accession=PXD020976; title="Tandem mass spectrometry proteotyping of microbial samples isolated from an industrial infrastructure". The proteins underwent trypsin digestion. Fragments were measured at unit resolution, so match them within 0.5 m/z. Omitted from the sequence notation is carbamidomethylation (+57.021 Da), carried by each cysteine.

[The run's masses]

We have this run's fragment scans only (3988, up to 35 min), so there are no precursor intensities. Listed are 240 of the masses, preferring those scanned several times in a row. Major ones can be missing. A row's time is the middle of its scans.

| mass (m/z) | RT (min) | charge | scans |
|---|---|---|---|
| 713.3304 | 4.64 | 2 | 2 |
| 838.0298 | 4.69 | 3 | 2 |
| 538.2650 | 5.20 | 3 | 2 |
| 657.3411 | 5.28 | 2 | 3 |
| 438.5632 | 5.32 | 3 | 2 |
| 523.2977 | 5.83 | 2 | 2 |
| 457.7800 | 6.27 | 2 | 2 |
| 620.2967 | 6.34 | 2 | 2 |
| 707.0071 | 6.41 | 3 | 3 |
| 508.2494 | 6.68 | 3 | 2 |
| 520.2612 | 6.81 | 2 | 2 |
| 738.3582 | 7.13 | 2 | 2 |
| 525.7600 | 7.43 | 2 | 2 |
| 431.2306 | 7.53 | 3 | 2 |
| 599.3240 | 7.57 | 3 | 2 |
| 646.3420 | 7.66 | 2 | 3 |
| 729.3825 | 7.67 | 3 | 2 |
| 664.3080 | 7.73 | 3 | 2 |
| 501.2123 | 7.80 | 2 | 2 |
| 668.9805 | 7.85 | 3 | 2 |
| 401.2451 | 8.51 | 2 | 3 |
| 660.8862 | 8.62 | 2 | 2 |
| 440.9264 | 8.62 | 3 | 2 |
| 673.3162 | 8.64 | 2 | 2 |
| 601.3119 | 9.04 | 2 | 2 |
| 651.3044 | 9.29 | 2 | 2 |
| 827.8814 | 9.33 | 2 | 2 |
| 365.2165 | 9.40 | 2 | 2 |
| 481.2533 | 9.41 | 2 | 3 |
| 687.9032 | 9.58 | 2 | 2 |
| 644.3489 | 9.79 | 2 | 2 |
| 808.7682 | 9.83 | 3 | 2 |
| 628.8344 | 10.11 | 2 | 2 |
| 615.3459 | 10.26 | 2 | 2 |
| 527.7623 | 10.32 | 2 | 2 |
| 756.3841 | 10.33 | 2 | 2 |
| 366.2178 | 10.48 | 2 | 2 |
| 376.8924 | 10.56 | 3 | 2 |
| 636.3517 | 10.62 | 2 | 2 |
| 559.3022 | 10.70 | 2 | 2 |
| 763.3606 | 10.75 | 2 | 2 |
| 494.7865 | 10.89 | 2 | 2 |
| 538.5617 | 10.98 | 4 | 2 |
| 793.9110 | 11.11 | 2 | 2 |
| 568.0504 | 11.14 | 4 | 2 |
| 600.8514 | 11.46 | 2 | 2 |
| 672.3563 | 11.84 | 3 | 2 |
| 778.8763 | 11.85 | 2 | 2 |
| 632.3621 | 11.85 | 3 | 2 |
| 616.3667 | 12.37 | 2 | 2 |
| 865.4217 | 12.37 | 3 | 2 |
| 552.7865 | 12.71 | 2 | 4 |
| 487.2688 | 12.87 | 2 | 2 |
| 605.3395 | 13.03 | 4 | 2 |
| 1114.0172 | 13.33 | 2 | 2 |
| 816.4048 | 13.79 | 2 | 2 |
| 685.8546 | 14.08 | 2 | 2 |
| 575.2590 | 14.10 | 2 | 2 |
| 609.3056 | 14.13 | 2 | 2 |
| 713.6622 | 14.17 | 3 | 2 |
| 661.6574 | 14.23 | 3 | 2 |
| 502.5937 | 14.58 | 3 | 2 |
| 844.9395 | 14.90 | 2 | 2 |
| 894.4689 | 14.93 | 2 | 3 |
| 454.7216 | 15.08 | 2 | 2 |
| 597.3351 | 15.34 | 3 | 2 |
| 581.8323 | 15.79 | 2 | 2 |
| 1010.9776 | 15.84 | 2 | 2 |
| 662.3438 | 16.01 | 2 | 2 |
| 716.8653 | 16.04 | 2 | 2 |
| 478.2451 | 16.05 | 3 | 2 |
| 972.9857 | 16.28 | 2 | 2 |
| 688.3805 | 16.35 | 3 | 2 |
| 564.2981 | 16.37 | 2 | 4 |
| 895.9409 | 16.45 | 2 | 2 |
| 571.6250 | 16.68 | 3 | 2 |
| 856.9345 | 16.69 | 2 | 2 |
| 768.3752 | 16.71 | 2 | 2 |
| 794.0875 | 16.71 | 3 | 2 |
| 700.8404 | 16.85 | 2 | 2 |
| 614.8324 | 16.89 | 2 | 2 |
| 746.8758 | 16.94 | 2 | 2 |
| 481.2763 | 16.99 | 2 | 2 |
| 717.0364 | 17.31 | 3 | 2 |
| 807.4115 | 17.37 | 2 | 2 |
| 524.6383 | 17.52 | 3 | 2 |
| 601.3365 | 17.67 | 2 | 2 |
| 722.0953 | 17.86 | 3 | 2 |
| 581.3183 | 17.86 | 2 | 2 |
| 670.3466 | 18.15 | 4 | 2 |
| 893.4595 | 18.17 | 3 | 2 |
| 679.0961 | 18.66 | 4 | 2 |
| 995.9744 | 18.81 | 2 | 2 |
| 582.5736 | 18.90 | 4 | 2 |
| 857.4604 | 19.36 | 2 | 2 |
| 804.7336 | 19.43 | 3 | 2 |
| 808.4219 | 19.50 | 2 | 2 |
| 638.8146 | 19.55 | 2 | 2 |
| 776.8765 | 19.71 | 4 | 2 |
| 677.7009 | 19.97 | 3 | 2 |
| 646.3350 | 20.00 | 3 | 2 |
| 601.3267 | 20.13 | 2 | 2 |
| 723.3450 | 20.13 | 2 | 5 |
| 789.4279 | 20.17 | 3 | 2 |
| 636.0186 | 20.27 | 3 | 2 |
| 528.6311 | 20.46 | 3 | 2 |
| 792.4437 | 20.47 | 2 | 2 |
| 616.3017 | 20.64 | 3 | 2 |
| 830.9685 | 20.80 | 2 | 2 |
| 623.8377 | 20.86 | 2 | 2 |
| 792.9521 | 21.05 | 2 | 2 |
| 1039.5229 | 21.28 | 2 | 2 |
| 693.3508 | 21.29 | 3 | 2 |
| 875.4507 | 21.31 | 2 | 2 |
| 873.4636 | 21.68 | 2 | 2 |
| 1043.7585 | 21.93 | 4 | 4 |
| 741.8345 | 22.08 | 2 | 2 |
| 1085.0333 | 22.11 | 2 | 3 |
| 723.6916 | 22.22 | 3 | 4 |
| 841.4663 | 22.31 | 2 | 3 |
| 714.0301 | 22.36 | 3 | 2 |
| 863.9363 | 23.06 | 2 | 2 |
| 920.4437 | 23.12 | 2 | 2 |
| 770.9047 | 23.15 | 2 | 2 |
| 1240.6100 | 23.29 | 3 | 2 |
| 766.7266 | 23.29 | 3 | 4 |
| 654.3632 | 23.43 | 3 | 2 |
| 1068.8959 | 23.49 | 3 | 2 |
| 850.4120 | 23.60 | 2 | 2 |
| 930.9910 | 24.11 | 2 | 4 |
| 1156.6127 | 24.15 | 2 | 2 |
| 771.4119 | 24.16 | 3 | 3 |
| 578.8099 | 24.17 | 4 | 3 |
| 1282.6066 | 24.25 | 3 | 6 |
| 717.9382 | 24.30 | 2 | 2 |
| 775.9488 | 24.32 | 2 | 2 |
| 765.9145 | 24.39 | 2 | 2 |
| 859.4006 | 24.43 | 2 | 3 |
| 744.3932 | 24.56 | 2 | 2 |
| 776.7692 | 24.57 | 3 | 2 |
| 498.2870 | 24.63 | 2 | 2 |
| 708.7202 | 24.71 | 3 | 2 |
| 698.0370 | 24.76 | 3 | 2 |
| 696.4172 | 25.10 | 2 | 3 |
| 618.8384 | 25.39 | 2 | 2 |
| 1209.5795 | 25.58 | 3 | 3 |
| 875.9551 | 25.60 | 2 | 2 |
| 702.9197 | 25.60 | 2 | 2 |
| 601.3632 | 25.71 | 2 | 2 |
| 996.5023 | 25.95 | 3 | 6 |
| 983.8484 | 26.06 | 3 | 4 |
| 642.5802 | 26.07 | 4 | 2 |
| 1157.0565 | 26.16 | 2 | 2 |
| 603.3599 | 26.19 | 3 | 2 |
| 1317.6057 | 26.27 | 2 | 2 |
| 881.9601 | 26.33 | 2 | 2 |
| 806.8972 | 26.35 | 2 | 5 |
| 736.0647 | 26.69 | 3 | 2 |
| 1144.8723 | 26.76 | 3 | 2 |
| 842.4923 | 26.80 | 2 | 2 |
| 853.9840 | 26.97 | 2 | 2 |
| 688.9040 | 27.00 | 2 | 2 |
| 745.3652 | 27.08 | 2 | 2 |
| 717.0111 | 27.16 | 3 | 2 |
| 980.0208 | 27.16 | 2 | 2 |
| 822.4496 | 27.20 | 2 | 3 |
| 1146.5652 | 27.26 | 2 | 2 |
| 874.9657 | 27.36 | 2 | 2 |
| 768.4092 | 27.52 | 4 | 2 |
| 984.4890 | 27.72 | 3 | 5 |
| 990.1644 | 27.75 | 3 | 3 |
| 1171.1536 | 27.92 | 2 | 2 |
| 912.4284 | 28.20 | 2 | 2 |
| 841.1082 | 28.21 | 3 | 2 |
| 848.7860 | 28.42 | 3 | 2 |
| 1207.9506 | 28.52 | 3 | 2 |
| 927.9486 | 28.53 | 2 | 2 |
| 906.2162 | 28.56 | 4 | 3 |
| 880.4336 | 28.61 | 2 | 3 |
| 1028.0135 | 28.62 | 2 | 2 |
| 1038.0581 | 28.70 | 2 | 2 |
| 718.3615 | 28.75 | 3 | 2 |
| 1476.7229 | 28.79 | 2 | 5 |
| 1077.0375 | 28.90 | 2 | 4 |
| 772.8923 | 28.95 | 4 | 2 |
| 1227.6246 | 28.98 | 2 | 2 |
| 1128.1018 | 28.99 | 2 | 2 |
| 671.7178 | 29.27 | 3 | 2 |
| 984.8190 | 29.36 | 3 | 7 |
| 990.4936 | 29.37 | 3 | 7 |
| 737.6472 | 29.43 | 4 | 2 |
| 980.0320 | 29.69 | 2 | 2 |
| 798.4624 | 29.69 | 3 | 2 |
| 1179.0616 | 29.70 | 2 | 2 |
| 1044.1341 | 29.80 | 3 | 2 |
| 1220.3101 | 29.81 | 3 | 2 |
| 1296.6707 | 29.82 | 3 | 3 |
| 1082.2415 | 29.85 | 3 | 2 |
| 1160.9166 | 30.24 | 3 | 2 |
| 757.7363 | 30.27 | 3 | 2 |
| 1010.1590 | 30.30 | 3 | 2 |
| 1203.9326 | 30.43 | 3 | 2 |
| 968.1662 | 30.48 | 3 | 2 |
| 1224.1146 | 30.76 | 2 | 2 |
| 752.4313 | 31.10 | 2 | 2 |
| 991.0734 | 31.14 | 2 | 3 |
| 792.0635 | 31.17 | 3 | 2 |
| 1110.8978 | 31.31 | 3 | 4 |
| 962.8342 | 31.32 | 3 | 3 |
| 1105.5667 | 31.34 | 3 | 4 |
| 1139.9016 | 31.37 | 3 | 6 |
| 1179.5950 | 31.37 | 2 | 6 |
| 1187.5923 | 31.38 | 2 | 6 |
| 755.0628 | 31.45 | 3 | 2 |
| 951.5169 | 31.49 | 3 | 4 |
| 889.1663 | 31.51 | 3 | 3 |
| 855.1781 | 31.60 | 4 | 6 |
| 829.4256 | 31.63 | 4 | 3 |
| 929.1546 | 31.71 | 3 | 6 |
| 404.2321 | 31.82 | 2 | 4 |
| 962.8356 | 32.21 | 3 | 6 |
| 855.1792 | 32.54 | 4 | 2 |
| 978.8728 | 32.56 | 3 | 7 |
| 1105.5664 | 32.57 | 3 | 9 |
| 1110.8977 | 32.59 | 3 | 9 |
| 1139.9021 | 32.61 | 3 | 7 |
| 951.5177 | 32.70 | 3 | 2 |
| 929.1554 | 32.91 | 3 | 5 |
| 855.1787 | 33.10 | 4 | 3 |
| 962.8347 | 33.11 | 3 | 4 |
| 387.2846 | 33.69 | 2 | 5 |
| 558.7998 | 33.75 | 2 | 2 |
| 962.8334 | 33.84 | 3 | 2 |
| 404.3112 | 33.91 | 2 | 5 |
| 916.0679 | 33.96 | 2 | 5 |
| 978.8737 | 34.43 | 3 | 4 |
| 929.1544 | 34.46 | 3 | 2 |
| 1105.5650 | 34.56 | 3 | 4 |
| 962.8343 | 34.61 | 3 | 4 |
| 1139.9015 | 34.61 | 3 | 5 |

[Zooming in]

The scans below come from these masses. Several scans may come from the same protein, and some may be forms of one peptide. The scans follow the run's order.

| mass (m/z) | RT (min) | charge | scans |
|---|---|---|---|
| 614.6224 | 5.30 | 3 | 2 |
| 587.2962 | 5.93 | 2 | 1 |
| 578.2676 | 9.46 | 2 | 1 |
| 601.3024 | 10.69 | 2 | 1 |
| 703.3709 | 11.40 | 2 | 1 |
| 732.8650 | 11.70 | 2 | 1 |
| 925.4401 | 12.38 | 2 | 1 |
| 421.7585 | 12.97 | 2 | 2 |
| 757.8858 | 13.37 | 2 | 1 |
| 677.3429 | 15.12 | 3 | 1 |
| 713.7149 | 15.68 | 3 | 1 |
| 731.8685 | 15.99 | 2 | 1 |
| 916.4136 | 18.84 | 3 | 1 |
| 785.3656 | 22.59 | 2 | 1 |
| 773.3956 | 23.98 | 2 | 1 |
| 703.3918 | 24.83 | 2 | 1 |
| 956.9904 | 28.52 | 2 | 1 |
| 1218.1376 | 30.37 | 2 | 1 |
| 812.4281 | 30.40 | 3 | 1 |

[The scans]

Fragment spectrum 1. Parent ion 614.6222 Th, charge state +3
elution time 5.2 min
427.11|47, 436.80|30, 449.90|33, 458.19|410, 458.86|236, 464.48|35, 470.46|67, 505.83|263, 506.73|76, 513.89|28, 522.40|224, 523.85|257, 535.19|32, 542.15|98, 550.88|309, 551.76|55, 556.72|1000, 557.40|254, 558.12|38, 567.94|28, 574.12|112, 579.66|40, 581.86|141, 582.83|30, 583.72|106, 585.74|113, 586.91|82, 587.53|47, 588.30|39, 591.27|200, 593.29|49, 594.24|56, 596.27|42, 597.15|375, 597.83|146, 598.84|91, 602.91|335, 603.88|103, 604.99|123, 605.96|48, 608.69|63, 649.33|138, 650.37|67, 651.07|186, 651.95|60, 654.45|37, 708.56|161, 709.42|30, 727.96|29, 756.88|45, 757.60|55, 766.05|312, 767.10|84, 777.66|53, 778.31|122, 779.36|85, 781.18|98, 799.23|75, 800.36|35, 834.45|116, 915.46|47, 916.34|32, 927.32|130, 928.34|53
Annotated peaks: 427.11 -> b4, 458.19 -> y7^2, 522.40 -> y8^2, 523.85 -> b9-H2O^2, 535.19 -> y4, 542.15 -> b5, 556.72 -> y13^3 or b14^3, 585.74 -> y14^3, 597.15 -> b10^2, 649.33 -> y5, 650.37 -> y5 iso1, 651.07 -> y10^2, 708.56 -> y11^2, 766.05 -> y12^2, 778.31 -> y6, 799.23 -> b7, 800.36 -> b7 iso1, 834.45 -> y13^2 or b14^2, 915.46 -> y7, 916.34 -> y7 iso1, 927.32 -> b8, 928.34 -> b8 iso1
ID: SSHDDKEKHENFVNR - very strong
Source protein: PrkA family serine protein kinase (C0Q88_24890, A0A2A4A9I3, Ralstonia pickettii)

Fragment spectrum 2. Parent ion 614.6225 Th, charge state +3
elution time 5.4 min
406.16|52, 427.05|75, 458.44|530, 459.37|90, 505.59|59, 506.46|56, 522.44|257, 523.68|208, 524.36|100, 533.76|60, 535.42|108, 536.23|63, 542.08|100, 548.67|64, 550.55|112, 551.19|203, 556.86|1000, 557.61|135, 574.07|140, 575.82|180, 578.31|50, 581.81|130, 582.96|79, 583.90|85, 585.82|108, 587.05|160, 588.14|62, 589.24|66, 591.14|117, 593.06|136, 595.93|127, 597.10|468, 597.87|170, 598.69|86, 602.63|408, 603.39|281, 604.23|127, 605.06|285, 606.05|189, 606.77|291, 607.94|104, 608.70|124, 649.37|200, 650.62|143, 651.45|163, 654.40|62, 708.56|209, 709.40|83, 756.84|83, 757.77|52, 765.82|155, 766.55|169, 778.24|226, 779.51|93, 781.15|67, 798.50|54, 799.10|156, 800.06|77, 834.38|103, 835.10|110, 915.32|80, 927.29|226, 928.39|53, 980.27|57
Same precursor as scan 1 and at about the same time. Recurring here: that scan's b10^2, y5, y6, y7, y7^2, y8^2, y11^2 and y12^2.
Annotated peaks: 427.05 -> b4, 458.44 -> y7^2, 522.44 -> y8^2, 542.08 -> b5, 556.86 -> y13^3 or b14^3, 597.10 -> b10^2, 608.70 -> precursor-H2O^3, 649.37 -> y5, 654.40 -> b11^2, 708.56 -> y11^2, 765.82 -> y12^2, 778.24 -> y6, 781.15 -> b7-H2O, 799.10 -> b7, 800.06 -> b7 iso1, 834.38 -> b14^2 or y13^2, 915.32 -> y7, 927.29 -> b8, 928.39 -> b8 iso1
ID: SSHDDKEKHENFVNR - very strong
Source protein: PrkA family serine protein kinase (C0Q88_24890, A0A2A4A9I3, Ralstonia pickettii)

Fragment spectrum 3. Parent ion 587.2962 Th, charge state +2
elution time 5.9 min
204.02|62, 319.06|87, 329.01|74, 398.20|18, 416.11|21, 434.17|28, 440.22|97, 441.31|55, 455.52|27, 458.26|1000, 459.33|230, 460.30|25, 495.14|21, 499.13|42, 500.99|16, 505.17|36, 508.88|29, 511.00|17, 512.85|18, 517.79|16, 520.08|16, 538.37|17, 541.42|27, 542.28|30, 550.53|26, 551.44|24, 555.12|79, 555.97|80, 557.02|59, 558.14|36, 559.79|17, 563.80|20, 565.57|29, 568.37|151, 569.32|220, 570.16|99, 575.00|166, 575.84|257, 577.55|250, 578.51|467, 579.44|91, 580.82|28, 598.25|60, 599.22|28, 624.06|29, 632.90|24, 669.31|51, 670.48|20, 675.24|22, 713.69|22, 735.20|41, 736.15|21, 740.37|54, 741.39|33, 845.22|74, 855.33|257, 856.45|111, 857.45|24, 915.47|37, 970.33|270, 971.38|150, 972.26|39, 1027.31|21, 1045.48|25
Annotated peaks: 204.02 -> y2, 319.06 -> y3, 329.01 -> b3, 416.11 -> y4-H2O, 434.17 -> y4, 499.13 -> b5, 505.17 -> y5, 578.51 -> precursor-H2O^2, 598.25 -> b6, 599.22 -> b6 iso1, 669.31 -> b7, 670.48 -> b7 iso1, 675.24 -> y7, 740.37 -> b8, 741.39 -> b8 iso1, 855.33 -> b9, 856.45 -> b9 iso1, 970.33 -> b10, 971.38 -> b10 iso1, 1027.31 -> b11
ID: RGDAVVAADDGK - very strong
Source protein: LysM domain-containing protein (R38712_02433, A0ABM9IN15, Ralstonia pickettii)

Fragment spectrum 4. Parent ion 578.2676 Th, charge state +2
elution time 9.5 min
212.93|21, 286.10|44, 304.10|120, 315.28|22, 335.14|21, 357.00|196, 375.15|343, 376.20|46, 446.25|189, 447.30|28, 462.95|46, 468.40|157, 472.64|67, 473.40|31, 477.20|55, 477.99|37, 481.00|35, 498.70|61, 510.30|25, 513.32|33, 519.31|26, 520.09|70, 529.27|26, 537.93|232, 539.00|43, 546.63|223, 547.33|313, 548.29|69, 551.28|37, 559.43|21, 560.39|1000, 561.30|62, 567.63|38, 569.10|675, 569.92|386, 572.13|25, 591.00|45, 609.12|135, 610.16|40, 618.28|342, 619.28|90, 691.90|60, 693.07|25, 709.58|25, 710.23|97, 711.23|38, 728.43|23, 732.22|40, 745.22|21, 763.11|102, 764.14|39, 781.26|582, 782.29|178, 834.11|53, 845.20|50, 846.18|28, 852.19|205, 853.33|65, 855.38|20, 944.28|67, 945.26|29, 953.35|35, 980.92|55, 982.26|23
Annotated peaks: 304.10 -> b3 or y2, 357.00 -> b4-H2O, 375.15 -> y3 or b4, 446.25 -> y4, 447.30 -> y4 iso1, 468.40 -> y9-H2O^2, 520.09 -> b5-H2O, 529.27 -> y5-H2O, 537.93 -> b5, 539.00 -> b5 iso1, 547.33 -> y5, 548.29 -> y5 iso1, 569.10 -> precursor-H2O^2, 609.12 -> b6, 610.16 -> b6 iso1, 618.28 -> y6, 619.28 -> y6 iso1, 710.23 -> b7, 711.23 -> b7 iso1, 781.26 -> y7 or b8, 852.19 -> b9 or y8
ID: DSTAYATAAER - very strong
Source protein: PrkA family serine protein kinase (C0Q88_24890, A0A2A4A9I3, Ralstonia pickettii)

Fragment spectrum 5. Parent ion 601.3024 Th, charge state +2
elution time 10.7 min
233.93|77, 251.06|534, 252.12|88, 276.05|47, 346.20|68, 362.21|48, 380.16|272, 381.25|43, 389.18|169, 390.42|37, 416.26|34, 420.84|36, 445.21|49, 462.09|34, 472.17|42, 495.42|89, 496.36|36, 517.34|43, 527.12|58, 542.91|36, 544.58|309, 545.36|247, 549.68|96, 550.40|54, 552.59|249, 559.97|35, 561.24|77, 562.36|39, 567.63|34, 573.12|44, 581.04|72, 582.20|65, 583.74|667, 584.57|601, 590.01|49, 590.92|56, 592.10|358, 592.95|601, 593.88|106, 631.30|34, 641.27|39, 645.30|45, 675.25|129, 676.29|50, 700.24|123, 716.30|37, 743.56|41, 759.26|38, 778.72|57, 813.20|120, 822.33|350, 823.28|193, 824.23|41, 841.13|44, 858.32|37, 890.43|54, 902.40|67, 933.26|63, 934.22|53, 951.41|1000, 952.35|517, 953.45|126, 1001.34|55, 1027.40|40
Annotated peaks: 251.06 -> b2, 276.05 -> y2, 362.21 -> b3-H2O, 380.16 -> b3, 381.25 -> b3 iso1, 389.18 -> y3, 527.12 -> b4, 544.58 -> y9^2, 561.24 -> y5, 592.10 -> precursor-H2O^2, 641.27 -> b5, 675.25 -> y6, 676.29 -> y6 iso1, 813.20 -> b7, 822.33 -> y7, 823.28 -> y7 iso1, 951.41 -> y8, 952.35 -> y8 iso1, 1027.40 -> b9
ID: LHEFNGDITR - very strong
Source protein: PrkA family serine protein kinase (C0Q88_24890, A0A2A4A9I3, Ralstonia pickettii)

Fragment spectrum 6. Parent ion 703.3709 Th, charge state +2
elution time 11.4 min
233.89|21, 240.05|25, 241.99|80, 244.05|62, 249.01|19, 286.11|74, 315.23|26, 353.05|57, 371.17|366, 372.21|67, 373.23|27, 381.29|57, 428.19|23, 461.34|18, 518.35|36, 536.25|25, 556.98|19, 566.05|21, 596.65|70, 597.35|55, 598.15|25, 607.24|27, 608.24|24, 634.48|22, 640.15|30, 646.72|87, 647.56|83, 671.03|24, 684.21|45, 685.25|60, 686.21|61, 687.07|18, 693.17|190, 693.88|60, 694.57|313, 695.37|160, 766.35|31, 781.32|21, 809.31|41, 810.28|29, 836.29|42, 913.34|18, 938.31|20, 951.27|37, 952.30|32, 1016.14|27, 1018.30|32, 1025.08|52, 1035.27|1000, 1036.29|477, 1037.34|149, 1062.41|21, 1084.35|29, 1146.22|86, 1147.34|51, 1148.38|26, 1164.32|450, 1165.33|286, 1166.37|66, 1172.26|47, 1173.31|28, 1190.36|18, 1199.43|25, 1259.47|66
Annotated peaks: 233.89 -> y2, 241.99 -> b2, 353.05 -> b3-H2O, 371.17 -> b3, 372.21 -> b3 iso1, 381.29 -> y3, 518.35 -> y9^2, 597.35 -> b5, 598.15 -> b5 iso1, 646.72 -> y11^2, 693.17 -> b6-H2O, 694.57 -> precursor-H2O^2, 781.32 -> b7-NH3, 809.31 -> y7, 938.31 -> y8, 1018.30 -> y9-NH3, 1035.27 -> y9, 1036.29 -> y9 iso1, 1164.32 -> y10, 1165.33 -> y10 iso1, 1259.47 -> b11
ID: IKEPENSNIFSK - very strong
Source protein: PrkA family serine protein kinase (C0Q88_24890, A0A2A4A9I3, Ralstonia pickettii)

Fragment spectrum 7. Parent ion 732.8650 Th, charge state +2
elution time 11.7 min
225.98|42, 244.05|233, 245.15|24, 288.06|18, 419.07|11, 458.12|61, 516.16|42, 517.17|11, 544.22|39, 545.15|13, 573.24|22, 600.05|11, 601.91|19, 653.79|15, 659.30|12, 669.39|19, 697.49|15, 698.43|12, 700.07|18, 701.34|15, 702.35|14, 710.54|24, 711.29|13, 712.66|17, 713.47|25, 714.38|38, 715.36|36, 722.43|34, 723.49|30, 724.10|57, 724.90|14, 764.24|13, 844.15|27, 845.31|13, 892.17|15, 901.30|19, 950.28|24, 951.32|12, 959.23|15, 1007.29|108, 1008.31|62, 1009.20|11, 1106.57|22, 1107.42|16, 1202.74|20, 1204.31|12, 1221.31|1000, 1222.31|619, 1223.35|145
Annotated peaks: 225.98 -> y2-H2O, 244.05 -> y2, 458.12 -> y4, 544.22 -> y10^2, 573.24 -> y5, 1007.29 -> b9, 1008.31 -> b9 iso1, 1106.57 -> b10, 1107.42 -> b10 iso1, 1221.31 -> b11, 1222.31 -> b11 iso1
ID: VYDGESLKDVDPK - very strong
Source protein: PrkA family serine protein kinase (C0Q88_24890, A0A2A4A9I3, Ralstonia pickettii)

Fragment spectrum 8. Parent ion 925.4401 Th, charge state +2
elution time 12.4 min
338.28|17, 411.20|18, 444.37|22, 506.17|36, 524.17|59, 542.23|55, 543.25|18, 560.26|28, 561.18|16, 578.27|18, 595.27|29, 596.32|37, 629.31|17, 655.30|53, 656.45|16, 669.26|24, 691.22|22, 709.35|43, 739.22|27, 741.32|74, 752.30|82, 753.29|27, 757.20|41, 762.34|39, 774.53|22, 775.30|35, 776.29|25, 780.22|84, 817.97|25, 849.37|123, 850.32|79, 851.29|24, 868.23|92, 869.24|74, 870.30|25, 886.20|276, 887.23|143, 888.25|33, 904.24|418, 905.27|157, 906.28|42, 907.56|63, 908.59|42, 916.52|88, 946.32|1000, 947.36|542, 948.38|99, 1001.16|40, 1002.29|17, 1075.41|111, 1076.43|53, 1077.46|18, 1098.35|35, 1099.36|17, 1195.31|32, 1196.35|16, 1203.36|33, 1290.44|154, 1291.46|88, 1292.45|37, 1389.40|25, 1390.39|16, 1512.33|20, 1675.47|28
Annotated peaks: 542.23 -> b7-H2O, 543.25 -> b7-H2O iso1, 560.26 -> b7, 655.30 -> y5, 656.45 -> y5 iso1, 752.30 -> y6, 753.29 -> y6 iso1, 757.20 -> b9-H2O, 774.53 -> y14^2, 775.30 -> b9, 817.97 -> y15^2, 849.37 -> y7, 850.32 -> y7 iso1, 886.20 -> b10-H2O, 904.24 -> b10, 905.27 -> b10 iso1, 916.52 -> precursor-H2O^2, 946.32 -> y8, 947.36 -> y8 iso1, 1001.16 -> b11, 1002.29 -> b11 iso1, 1075.41 -> y9, 1076.43 -> y9 iso1, 1098.35 -> b12, 1099.36 -> b12 iso1, 1195.31 -> b13, 1196.35 -> b13 iso1, 1203.36 -> y10, 1290.44 -> y11, 1291.46 -> y11 iso1, 1389.40 -> y12, 1390.39 -> y12 iso1, 1675.47 -> b17
ID: AGSSGTVSQEPPPPGYYR - very strong
Source protein: LysM domain-containing protein (R38712_02433, A0ABM9IN15, Ralstonia pickettii)

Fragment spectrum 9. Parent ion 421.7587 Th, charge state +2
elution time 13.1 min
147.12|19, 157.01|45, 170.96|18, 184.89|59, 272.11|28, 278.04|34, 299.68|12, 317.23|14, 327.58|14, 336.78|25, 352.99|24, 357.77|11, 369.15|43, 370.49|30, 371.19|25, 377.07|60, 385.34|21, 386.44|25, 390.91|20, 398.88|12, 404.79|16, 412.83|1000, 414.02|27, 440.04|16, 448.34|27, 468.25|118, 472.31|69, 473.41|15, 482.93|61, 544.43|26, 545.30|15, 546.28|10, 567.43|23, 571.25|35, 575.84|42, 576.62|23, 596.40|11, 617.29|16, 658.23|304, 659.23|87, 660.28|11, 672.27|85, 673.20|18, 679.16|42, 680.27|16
Annotated peaks: 157.01 -> a2, 184.89 -> b2, 412.83 -> precursor-H2O^2, 658.23 -> y6, 659.23 -> y6 iso1, 679.16 -> b7-NH3, 680.27 -> b7-NH3 iso1
ID: ALNNLGIK - moderate; alternatively VATVSLPR - very weak
Source protein: Small ribosomal subunit protein uS11 (rpsK, B2UEJ5, Ralstonia pickettii), if the peptide is right

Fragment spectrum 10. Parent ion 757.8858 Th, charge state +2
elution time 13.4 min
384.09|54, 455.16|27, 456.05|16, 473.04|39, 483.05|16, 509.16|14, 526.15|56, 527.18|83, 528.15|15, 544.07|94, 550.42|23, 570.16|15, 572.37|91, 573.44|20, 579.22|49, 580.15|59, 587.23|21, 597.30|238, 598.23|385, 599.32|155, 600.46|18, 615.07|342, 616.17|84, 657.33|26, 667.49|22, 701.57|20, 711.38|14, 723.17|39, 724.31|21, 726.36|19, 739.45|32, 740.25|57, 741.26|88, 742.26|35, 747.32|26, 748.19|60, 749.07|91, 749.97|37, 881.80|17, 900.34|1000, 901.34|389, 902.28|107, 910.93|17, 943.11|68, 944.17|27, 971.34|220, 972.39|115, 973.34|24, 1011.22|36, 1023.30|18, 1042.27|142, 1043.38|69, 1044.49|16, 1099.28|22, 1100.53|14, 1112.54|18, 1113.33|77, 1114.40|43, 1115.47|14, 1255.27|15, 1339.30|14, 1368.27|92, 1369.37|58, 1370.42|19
Annotated peaks: 384.09 -> b4-H2O, 455.16 -> b5-H2O, 473.04 -> b5, 526.15 -> b6-H2O, 527.18 -> b6-NH3, 528.15 -> b6-NH3 iso1, 544.07 -> b6, 572.37 -> y5, 573.44 -> y5 iso1, 615.07 -> b7, 616.17 -> b7 iso1, 657.33 -> y13^2, 900.34 -> y8, 901.34 -> y8 iso1, 943.11 -> b10, 944.17 -> b10 iso1, 971.34 -> y9, 972.39 -> y9 iso1, 1042.27 -> y10, 1043.38 -> y10 iso1, 1113.33 -> y11, 1114.40 -> y11 iso1, 1368.27 -> b14, 1369.37 -> b14 iso1
ID: NSSLAAAPCAPNTLK - very strong
Source protein: PrkA family serine protein kinase (C0Q88_24890, A0A2A4A9I3, Ralstonia pickettii)

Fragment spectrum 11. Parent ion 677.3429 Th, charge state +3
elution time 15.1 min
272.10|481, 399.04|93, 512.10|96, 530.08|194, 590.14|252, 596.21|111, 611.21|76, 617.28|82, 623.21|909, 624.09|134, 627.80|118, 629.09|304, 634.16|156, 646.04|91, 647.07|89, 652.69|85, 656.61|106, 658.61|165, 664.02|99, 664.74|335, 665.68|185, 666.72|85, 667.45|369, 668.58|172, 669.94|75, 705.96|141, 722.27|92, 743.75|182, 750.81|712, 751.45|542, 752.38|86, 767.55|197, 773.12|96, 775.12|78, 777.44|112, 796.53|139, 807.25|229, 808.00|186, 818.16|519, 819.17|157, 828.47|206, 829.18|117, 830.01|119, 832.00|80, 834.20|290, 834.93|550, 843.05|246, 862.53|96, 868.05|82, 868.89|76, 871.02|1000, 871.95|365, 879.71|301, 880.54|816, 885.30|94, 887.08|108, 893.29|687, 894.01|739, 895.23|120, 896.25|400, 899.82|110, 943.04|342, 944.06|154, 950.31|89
Annotated peaks: 272.10 -> y2, 596.21 -> y16^3, 658.61 -> y11^2, 722.27 -> y12^2, 750.81 -> y13^2, 843.05 -> y15^2, 879.71 -> b16^2, 893.29 -> y16^2, 950.31 -> y17^2
ID: MLTAIGQPELVDTHHDPR - strong
Source protein: PrkA family serine protein kinase (C0Q88_24890, A0A2A4A9I3, Ralstonia pickettii)

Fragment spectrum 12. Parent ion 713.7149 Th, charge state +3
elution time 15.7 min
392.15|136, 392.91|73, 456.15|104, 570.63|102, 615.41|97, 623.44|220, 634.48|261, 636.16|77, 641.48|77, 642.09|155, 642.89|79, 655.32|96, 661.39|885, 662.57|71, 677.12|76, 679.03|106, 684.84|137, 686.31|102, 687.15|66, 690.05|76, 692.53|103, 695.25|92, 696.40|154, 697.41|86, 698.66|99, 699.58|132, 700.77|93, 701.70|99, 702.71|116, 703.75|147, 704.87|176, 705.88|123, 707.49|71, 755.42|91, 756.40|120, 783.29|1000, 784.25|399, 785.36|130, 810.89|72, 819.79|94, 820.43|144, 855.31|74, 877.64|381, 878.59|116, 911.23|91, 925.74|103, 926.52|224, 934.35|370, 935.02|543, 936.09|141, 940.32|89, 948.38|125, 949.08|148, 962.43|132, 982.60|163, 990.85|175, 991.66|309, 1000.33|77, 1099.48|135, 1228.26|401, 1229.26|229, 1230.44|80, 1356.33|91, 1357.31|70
Annotated peaks: 392.15 -> y8^2, 456.15 -> y9^2, 570.63 -> y11^2, 623.44 -> y17^3, 634.48 -> y12^2, 661.39 -> y18^3, 679.03 -> b12^2, 684.84 -> y19^3, 686.31 -> y7, 698.66 -> y13^2, 755.42 -> y14^2, 783.29 -> y8, 784.25 -> y8 iso1, 810.89 -> y15-H2O^2, 820.43 -> y15^2, 855.31 -> b8-NH3, 877.64 -> y16^2, 911.23 -> y9, 934.35 -> y17^2, 948.38 -> b18^2, 990.85 -> y18^2, 1000.33 -> b9, 1099.48 -> b10, 1228.26 -> b11, 1229.26 -> b11 iso1
ID: SALNDELEKVEKPAGISNPK - very strong
Source protein: PrkA family serine protein kinase (C0Q88_24890, A0A2A4A9I3, Ralstonia pickettii)

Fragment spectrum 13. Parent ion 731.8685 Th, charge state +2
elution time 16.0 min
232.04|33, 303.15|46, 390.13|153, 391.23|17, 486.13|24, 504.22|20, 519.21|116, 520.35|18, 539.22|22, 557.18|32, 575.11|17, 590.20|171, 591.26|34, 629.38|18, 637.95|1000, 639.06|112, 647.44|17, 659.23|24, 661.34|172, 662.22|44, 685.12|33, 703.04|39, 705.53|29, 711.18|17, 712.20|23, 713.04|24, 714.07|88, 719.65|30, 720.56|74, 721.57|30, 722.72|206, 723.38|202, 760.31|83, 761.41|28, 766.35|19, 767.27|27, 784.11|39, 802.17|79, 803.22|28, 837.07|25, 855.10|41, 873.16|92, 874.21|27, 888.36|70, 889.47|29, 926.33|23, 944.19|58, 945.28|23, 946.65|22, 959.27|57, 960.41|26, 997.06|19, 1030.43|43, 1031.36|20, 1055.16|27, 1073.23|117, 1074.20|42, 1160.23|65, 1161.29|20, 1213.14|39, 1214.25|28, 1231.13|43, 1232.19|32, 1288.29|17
Annotated peaks: 232.04 -> y2, 303.15 -> y3, 390.13 -> y4, 391.23 -> y4 iso1, 486.13 -> b5-H2O, 519.21 -> y5, 520.35 -> y5 iso1, 557.18 -> b6-H2O, 575.11 -> b6, 590.20 -> y6, 591.26 -> y6 iso1, 637.95 -> y13^2, 661.34 -> y7, 662.22 -> y7 iso1, 685.12 -> b7-H2O, 703.04 -> b7, 722.72 -> precursor-H2O^2, 760.31 -> y8, 761.41 -> y8 iso1, 784.11 -> b8-H2O, 802.17 -> b8, 803.22 -> b8 iso1, 873.16 -> b9, 874.21 -> b9 iso1, 888.36 -> y9, 889.47 -> y9 iso1, 926.33 -> b10-H2O, 944.19 -> b10, 945.28 -> b10 iso1, 959.27 -> y10, 960.41 -> y10 iso1, 1030.43 -> y11, 1031.36 -> y11 iso1, 1073.23 -> b11, 1074.20 -> b11 iso1
ID: STPFAAQVAAESAGR - very strong
Source protein: Small ribosomal subunit protein uS11 (rpsK, B2UEJ5, Ralstonia pickettii)

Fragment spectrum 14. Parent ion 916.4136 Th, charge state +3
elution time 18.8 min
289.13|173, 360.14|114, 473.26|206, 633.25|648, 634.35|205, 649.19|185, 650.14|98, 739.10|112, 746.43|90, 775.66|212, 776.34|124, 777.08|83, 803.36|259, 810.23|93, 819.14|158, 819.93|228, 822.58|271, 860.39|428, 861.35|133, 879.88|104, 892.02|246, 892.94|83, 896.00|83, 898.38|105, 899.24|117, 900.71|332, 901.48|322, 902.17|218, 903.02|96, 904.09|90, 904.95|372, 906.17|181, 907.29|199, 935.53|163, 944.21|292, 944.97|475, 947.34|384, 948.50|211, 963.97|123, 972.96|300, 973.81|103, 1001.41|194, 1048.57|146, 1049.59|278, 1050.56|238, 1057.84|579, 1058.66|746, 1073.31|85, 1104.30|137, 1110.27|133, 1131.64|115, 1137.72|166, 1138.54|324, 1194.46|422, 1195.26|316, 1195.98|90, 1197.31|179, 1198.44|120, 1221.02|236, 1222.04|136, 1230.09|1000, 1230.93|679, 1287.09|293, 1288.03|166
Annotated peaks: 289.13 -> y2, 360.14 -> y3, 473.26 -> y4, 633.25 -> y5, 634.35 -> y5 iso1, 649.19 -> b5, 650.14 -> b5 iso1, 746.43 -> y6 or b6, 775.66 -> b13^2, 803.36 -> y7, 822.58 -> y15^2, 860.39 -> y8, 861.35 -> y8 iso1, 879.88 -> y16^2, 892.02 -> b15-H2O^2, 900.71 -> b15^2, 935.53 -> b16-H2O^2, 944.21 -> b16^2, 947.34 -> y9, 948.50 -> y9 iso1, 963.97 -> b17-H2O^2, 972.96 -> b17^2, 1001.41 -> y18^2 or b18^2, 1057.84 -> b19^2, 1104.30 -> b9, 1131.64 -> y20^2, 1194.46 -> b21^2, 1221.02 -> b22-H2O^2, 1230.09 -> b22^2, 1287.09 -> b23^2
ID: KLEDYPQDDPDAYSYSGGLCLANR - very strong
Source protein: PrkA family serine protein kinase (C0Q88_24890, A0A2A4A9I3, Ralstonia pickettii)

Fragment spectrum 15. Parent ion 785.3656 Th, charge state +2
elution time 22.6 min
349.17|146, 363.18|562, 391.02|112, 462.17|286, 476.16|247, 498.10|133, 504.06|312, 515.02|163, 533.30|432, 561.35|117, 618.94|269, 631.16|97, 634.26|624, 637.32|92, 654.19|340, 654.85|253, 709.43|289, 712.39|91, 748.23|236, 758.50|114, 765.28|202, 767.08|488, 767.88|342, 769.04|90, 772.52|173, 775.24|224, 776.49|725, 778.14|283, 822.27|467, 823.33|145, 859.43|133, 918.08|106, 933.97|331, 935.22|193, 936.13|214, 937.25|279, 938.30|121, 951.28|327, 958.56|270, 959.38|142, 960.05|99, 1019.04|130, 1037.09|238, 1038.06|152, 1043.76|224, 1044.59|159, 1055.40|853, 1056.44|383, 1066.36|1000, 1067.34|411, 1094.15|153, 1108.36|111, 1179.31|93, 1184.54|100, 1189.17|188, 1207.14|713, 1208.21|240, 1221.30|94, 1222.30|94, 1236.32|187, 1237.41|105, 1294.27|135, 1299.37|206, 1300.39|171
Annotated peaks: 363.18 -> y3, 391.02 -> b4, 476.16 -> y4 or a5, 504.06 -> b5, 533.30 -> y5, 618.94 -> y12^2 or b6, 634.26 -> y6, 654.19 -> y13^2, 748.23 -> b7, 765.28 -> y7, 776.49 -> precursor-H2O^2, 822.27 -> y8, 823.33 -> y8 iso1, 936.13 -> b9, 951.28 -> y9, 1066.36 -> y10, 1067.34 -> y10 iso1, 1094.15 -> b11, 1179.31 -> y11, 1236.32 -> y12, 1237.41 -> y12 iso1, 1294.27 -> b13
ID: DFAGIDEGMTGLSTR - very strong
Source protein: PrkA family serine protein kinase (C0Q88_24890, A0A2A4A9I3, Ralstonia pickettii)

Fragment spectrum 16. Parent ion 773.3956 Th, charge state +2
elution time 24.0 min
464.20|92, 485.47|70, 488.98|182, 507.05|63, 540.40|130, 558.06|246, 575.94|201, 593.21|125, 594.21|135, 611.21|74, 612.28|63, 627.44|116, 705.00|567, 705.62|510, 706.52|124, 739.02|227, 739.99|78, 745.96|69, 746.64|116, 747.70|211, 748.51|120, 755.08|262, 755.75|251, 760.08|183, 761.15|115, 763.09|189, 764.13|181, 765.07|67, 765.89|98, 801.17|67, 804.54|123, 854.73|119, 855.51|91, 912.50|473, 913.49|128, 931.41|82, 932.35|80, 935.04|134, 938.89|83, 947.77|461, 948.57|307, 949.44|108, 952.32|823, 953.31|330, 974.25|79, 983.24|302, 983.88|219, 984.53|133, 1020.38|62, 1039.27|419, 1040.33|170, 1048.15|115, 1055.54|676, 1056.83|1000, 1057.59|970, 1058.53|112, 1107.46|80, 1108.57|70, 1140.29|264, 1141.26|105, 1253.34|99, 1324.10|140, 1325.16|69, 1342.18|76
Annotated peaks: 464.20 -> y4, 488.98 -> b4-H2O, 507.05 -> b4, 593.21 -> y5, 594.21 -> b5, 627.44 -> y11^2, 952.32 -> y8, 1039.27 -> y9, 1040.33 -> y9 iso1, 1140.29 -> y10, 1141.26 -> y10 iso1, 1253.34 -> y11
ID: EYLTSPYVEFIGK - very strong
Source protein: PrkA family serine protein kinase (C0Q88_24890, A0A2A4A9I3, Ralstonia pickettii)

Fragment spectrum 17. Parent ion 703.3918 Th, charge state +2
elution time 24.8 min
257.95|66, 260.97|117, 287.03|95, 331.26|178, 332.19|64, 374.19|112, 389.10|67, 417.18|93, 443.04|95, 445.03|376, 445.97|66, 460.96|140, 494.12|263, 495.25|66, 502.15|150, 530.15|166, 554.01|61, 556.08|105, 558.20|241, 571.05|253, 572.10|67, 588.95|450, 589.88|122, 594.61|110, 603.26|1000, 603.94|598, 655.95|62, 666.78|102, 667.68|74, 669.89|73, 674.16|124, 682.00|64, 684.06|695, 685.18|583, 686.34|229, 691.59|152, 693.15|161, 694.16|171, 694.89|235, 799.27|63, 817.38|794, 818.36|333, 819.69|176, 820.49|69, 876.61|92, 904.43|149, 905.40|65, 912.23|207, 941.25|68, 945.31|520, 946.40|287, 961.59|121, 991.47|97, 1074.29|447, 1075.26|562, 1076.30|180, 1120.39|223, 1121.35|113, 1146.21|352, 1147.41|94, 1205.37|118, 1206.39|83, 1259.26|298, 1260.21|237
Annotated peaks: 443.04 -> b4-H2O, 460.96 -> b4, 494.12 -> y4, 495.25 -> y4 iso1, 571.05 -> b5-H2O, 588.95 -> b5, 589.88 -> b5 iso1, 603.26 -> y10^2, 684.06 -> b6-H2O, 694.16 -> precursor-H2O^2, 817.38 -> y7, 818.36 -> y7 iso1, 912.23 -> b8, 945.31 -> y8, 946.40 -> y8 iso1, 1074.29 -> y9, 1075.26 -> b9, 1076.30 -> b9 iso1, 1146.21 -> b10, 1205.37 -> y10, 1206.39 -> y10 iso1, 1259.26 -> b11, 1260.21 -> b11 iso1
ID: SLMEQIPIYALK - very strong
Source protein: PrkA family serine protein kinase (C0Q88_24890, A0A2A4A9I3, Ralstonia pickettii)

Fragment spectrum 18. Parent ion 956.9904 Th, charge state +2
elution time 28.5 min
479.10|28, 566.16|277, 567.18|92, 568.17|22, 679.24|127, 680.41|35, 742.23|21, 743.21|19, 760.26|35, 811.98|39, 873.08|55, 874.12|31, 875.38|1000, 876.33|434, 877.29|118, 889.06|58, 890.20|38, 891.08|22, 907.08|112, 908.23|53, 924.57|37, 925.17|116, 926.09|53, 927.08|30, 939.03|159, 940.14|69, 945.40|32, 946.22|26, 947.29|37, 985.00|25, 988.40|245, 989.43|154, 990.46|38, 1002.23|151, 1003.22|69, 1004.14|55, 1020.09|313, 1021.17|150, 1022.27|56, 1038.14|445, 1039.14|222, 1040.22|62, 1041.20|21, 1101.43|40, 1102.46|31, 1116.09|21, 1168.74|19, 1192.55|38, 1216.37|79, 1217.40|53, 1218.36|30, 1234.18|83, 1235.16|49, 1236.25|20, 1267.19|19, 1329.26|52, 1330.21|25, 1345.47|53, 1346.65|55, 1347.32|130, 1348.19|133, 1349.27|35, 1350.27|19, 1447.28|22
Annotated peaks: 479.10 -> y4, 566.16 -> y5, 567.18 -> y5 iso1, 679.24 -> y6, 680.41 -> y6 iso1, 760.26 -> y7-H2O, 811.98 -> b7, 875.38 -> y8, 876.33 -> y8 iso1, 907.08 -> b8-H2O, 908.23 -> b8-H2O iso1, 925.17 -> b8, 926.09 -> b8 iso1, 988.40 -> y9, 989.43 -> y9 iso1, 1020.09 -> b9-H2O, 1021.17 -> b9-H2O iso1, 1038.14 -> b9, 1039.14 -> b9 iso1, 1101.43 -> y10, 1102.46 -> y10 iso1, 1234.18 -> b11, 1235.16 -> b11 iso1, 1345.47 -> y12, 1346.65 -> y12 iso1, 1347.32 -> b12, 1348.19 -> b12 iso1
ID: MFSTTEDLLPVISFNAK - very strong
Source protein: PrkA family serine protein kinase (C0Q88_24890, A0A2A4A9I3, Ralstonia pickettii)

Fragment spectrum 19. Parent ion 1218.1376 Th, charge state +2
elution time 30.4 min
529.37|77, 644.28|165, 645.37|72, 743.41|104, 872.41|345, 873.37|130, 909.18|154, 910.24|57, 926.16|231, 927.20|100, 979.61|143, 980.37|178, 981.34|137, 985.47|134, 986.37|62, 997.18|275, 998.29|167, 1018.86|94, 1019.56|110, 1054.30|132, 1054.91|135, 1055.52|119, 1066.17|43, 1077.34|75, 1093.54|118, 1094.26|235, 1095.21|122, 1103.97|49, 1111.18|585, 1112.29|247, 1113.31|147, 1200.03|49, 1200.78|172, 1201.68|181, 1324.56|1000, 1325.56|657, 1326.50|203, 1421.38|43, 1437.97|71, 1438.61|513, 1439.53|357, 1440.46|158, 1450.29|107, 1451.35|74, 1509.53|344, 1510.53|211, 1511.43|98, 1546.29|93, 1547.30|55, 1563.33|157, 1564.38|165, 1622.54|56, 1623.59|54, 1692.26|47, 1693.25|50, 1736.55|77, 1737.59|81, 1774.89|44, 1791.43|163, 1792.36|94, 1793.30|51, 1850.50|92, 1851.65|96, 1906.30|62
Annotated peaks: 644.28 -> y5, 645.37 -> y5 iso1, 872.41 -> y7, 873.37 -> y7 iso1, 909.18 -> b8-NH3, 910.24 -> b8-NH3 iso1, 926.16 -> b8, 927.20 -> b8 iso1, 980.37 -> b9-NH3, 981.34 -> b9-NH3 iso1, 985.47 -> y8, 986.37 -> y8 iso1, 997.18 -> b9, 998.29 -> b9 iso1, 1018.86 -> y17^2, 1054.30 -> y18^2, 1094.26 -> b10-NH3, 1095.21 -> b10-NH3 iso1, 1103.97 -> y19^2, 1111.18 -> b10, 1112.29 -> b10 iso1, 1324.56 -> y11, 1325.56 -> y11 iso1, 1421.38 -> y12-NH3, 1438.61 -> y12, 1439.53 -> y12 iso1, 1450.29 -> b13, 1451.35 -> b13 iso1, 1509.53 -> y13, 1510.53 -> y13 iso1, 1563.33 -> b14, 1564.38 -> b14 iso1, 1622.54 -> y14, 1623.59 -> y14 iso1, 1736.55 -> y15, 1737.59 -> y15 iso1, 1791.43 -> b16, 1792.36 -> b16 iso1, 1850.50 -> y16, 1851.65 -> y16 iso1
ID: DLVAWNNIANPNQIEVDQLLR - very strong
Source protein: LysM domain-containing protein (R38712_02433, A0ABM9IN15, Ralstonia pickettii)

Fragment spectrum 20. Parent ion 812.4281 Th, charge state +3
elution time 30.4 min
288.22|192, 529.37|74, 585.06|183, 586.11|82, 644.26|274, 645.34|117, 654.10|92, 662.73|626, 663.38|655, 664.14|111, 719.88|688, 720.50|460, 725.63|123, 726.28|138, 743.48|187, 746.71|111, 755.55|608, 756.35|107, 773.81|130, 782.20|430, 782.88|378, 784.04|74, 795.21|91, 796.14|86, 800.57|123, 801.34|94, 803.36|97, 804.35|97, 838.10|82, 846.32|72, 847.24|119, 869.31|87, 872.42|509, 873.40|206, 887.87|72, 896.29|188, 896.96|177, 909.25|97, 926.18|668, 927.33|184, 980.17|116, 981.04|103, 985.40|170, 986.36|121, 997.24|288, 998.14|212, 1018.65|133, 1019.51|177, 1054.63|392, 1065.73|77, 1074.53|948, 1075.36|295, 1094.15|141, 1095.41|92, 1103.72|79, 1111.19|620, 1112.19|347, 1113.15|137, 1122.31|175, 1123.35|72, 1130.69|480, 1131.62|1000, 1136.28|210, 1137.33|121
The same neutral mass as scan 19, in a different charge state and at about the same time. The peaks in common include that scan's b9, y5, y7, y8 and y18^2.
Annotated peaks: 288.22 -> y2, 529.37 -> y4, 585.06 -> b5, 586.11 -> b5 iso1, 644.26 -> y5, 645.34 -> y5 iso1, 662.73 -> y11^2, 719.88 -> y12^2, 726.28 -> y6-NH3 or b13^2, 743.48 -> y6, 755.55 -> y13^2, 782.20 -> b14^2, 795.21 -> b7-H2O, 847.24 -> b15^2, 869.31 -> y15^2, 872.42 -> y7, 873.40 -> y7 iso1, 896.29 -> b16^2, 909.25 -> b8-NH3, 926.18 -> y16^2 or b8, 985.40 -> y8, 986.36 -> y8 iso1, 997.24 -> b9, 998.14 -> b9 iso1, 1054.63 -> y18^2, 1065.73 -> b19-H2O^2, 1074.53 -> b19^2, 1130.69 -> b20^2
ID: DLVAWNNIANPNQIEVDQLLR - very strong
Source protein: LysM domain-containing protein (R38712_02433, A0ABM9IN15, Ralstonia pickettii)

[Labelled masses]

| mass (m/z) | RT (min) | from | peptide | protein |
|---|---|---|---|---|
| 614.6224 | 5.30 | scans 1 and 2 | SSHDDKEKHENFVNR | PrkA family serine protein kinase (A0A2A4A9I3) |
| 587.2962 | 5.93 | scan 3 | RGDAVVAADDGK | LysM domain-containing protein (A0ABM9IN15) |
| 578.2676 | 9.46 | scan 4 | DSTAYATAAER | PrkA family serine protein kinase (A0A2A4A9I3) |
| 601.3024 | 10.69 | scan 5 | LHEFNGDITR | PrkA family serine protein kinase (A0A2A4A9I3) |
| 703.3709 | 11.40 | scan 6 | IKEPENSNIFSK | PrkA family serine protein kinase (A0A2A4A9I3) |
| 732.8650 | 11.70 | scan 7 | VYDGESLKDVDPK | PrkA family serine protein kinase (A0A2A4A9I3) |
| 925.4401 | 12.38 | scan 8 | AGSSGTVSQEPPPPGYYR | LysM domain-containing protein (A0ABM9IN15) |
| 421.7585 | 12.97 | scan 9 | ALNNLGIK (uncertain) | rpsK, if the peptide is right |
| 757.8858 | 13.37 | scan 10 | NSSLAAAPCAPNTLK | PrkA family serine protein kinase (A0A2A4A9I3) |
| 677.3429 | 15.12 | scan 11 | MLTAIGQPELVDTHHDPR | PrkA family serine protein kinase (A0A2A4A9I3) |
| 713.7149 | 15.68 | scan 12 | SALNDELEKVEKPAGISNPK | PrkA family serine protein kinase (A0A2A4A9I3) |
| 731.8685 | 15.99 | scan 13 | STPFAAQVAAESAGR | rpsK |
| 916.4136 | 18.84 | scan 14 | KLEDYPQDDPDAYSYSGGLCLANR | PrkA family serine protein kinase (A0A2A4A9I3) |
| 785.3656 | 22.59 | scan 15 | DFAGIDEGMTGLSTR | PrkA family serine protein kinase (A0A2A4A9I3) |
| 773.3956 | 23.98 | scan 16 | EYLTSPYVEFIGK | PrkA family serine protein kinase (A0A2A4A9I3) |
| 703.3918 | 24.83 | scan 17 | SLMEQIPIYALK | PrkA family serine protein kinase (A0A2A4A9I3) |
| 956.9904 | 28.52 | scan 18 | MFSTTEDLLPVISFNAK | PrkA family serine protein kinase (A0A2A4A9I3) |
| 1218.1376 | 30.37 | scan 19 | DLVAWNNIANPNQIEVDQLLR | LysM domain-containing protein (A0ABM9IN15) |
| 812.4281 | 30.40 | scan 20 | DLVAWNNIANPNQIEVDQLLR | LysM domain-containing protein (A0ABM9IN15) |

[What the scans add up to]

- Scans 1, 2, 4, 5, 6, 7, 10, 11, 12, 14, 15, 16, 17 and 18: 13 peptides of PrkA family serine protein kinase (C0Q88_24890, A0A2A4A9I3, Ralstonia pickettii). These scans cover residues 31-59, 125-136, 180-189, 229-252, 344-358, 369-380, 383-395, 404-418, 469-481, 527-546 and 584-615 of its 640 residues.
- Scans 3, 8, 19 and 20: 3 peptides of LysM domain-containing protein (R38712_02433, A0ABM9IN15, Ralstonia pickettii). These scans cover residues 48-65, 85-105 and 184-195 of its 274 residues.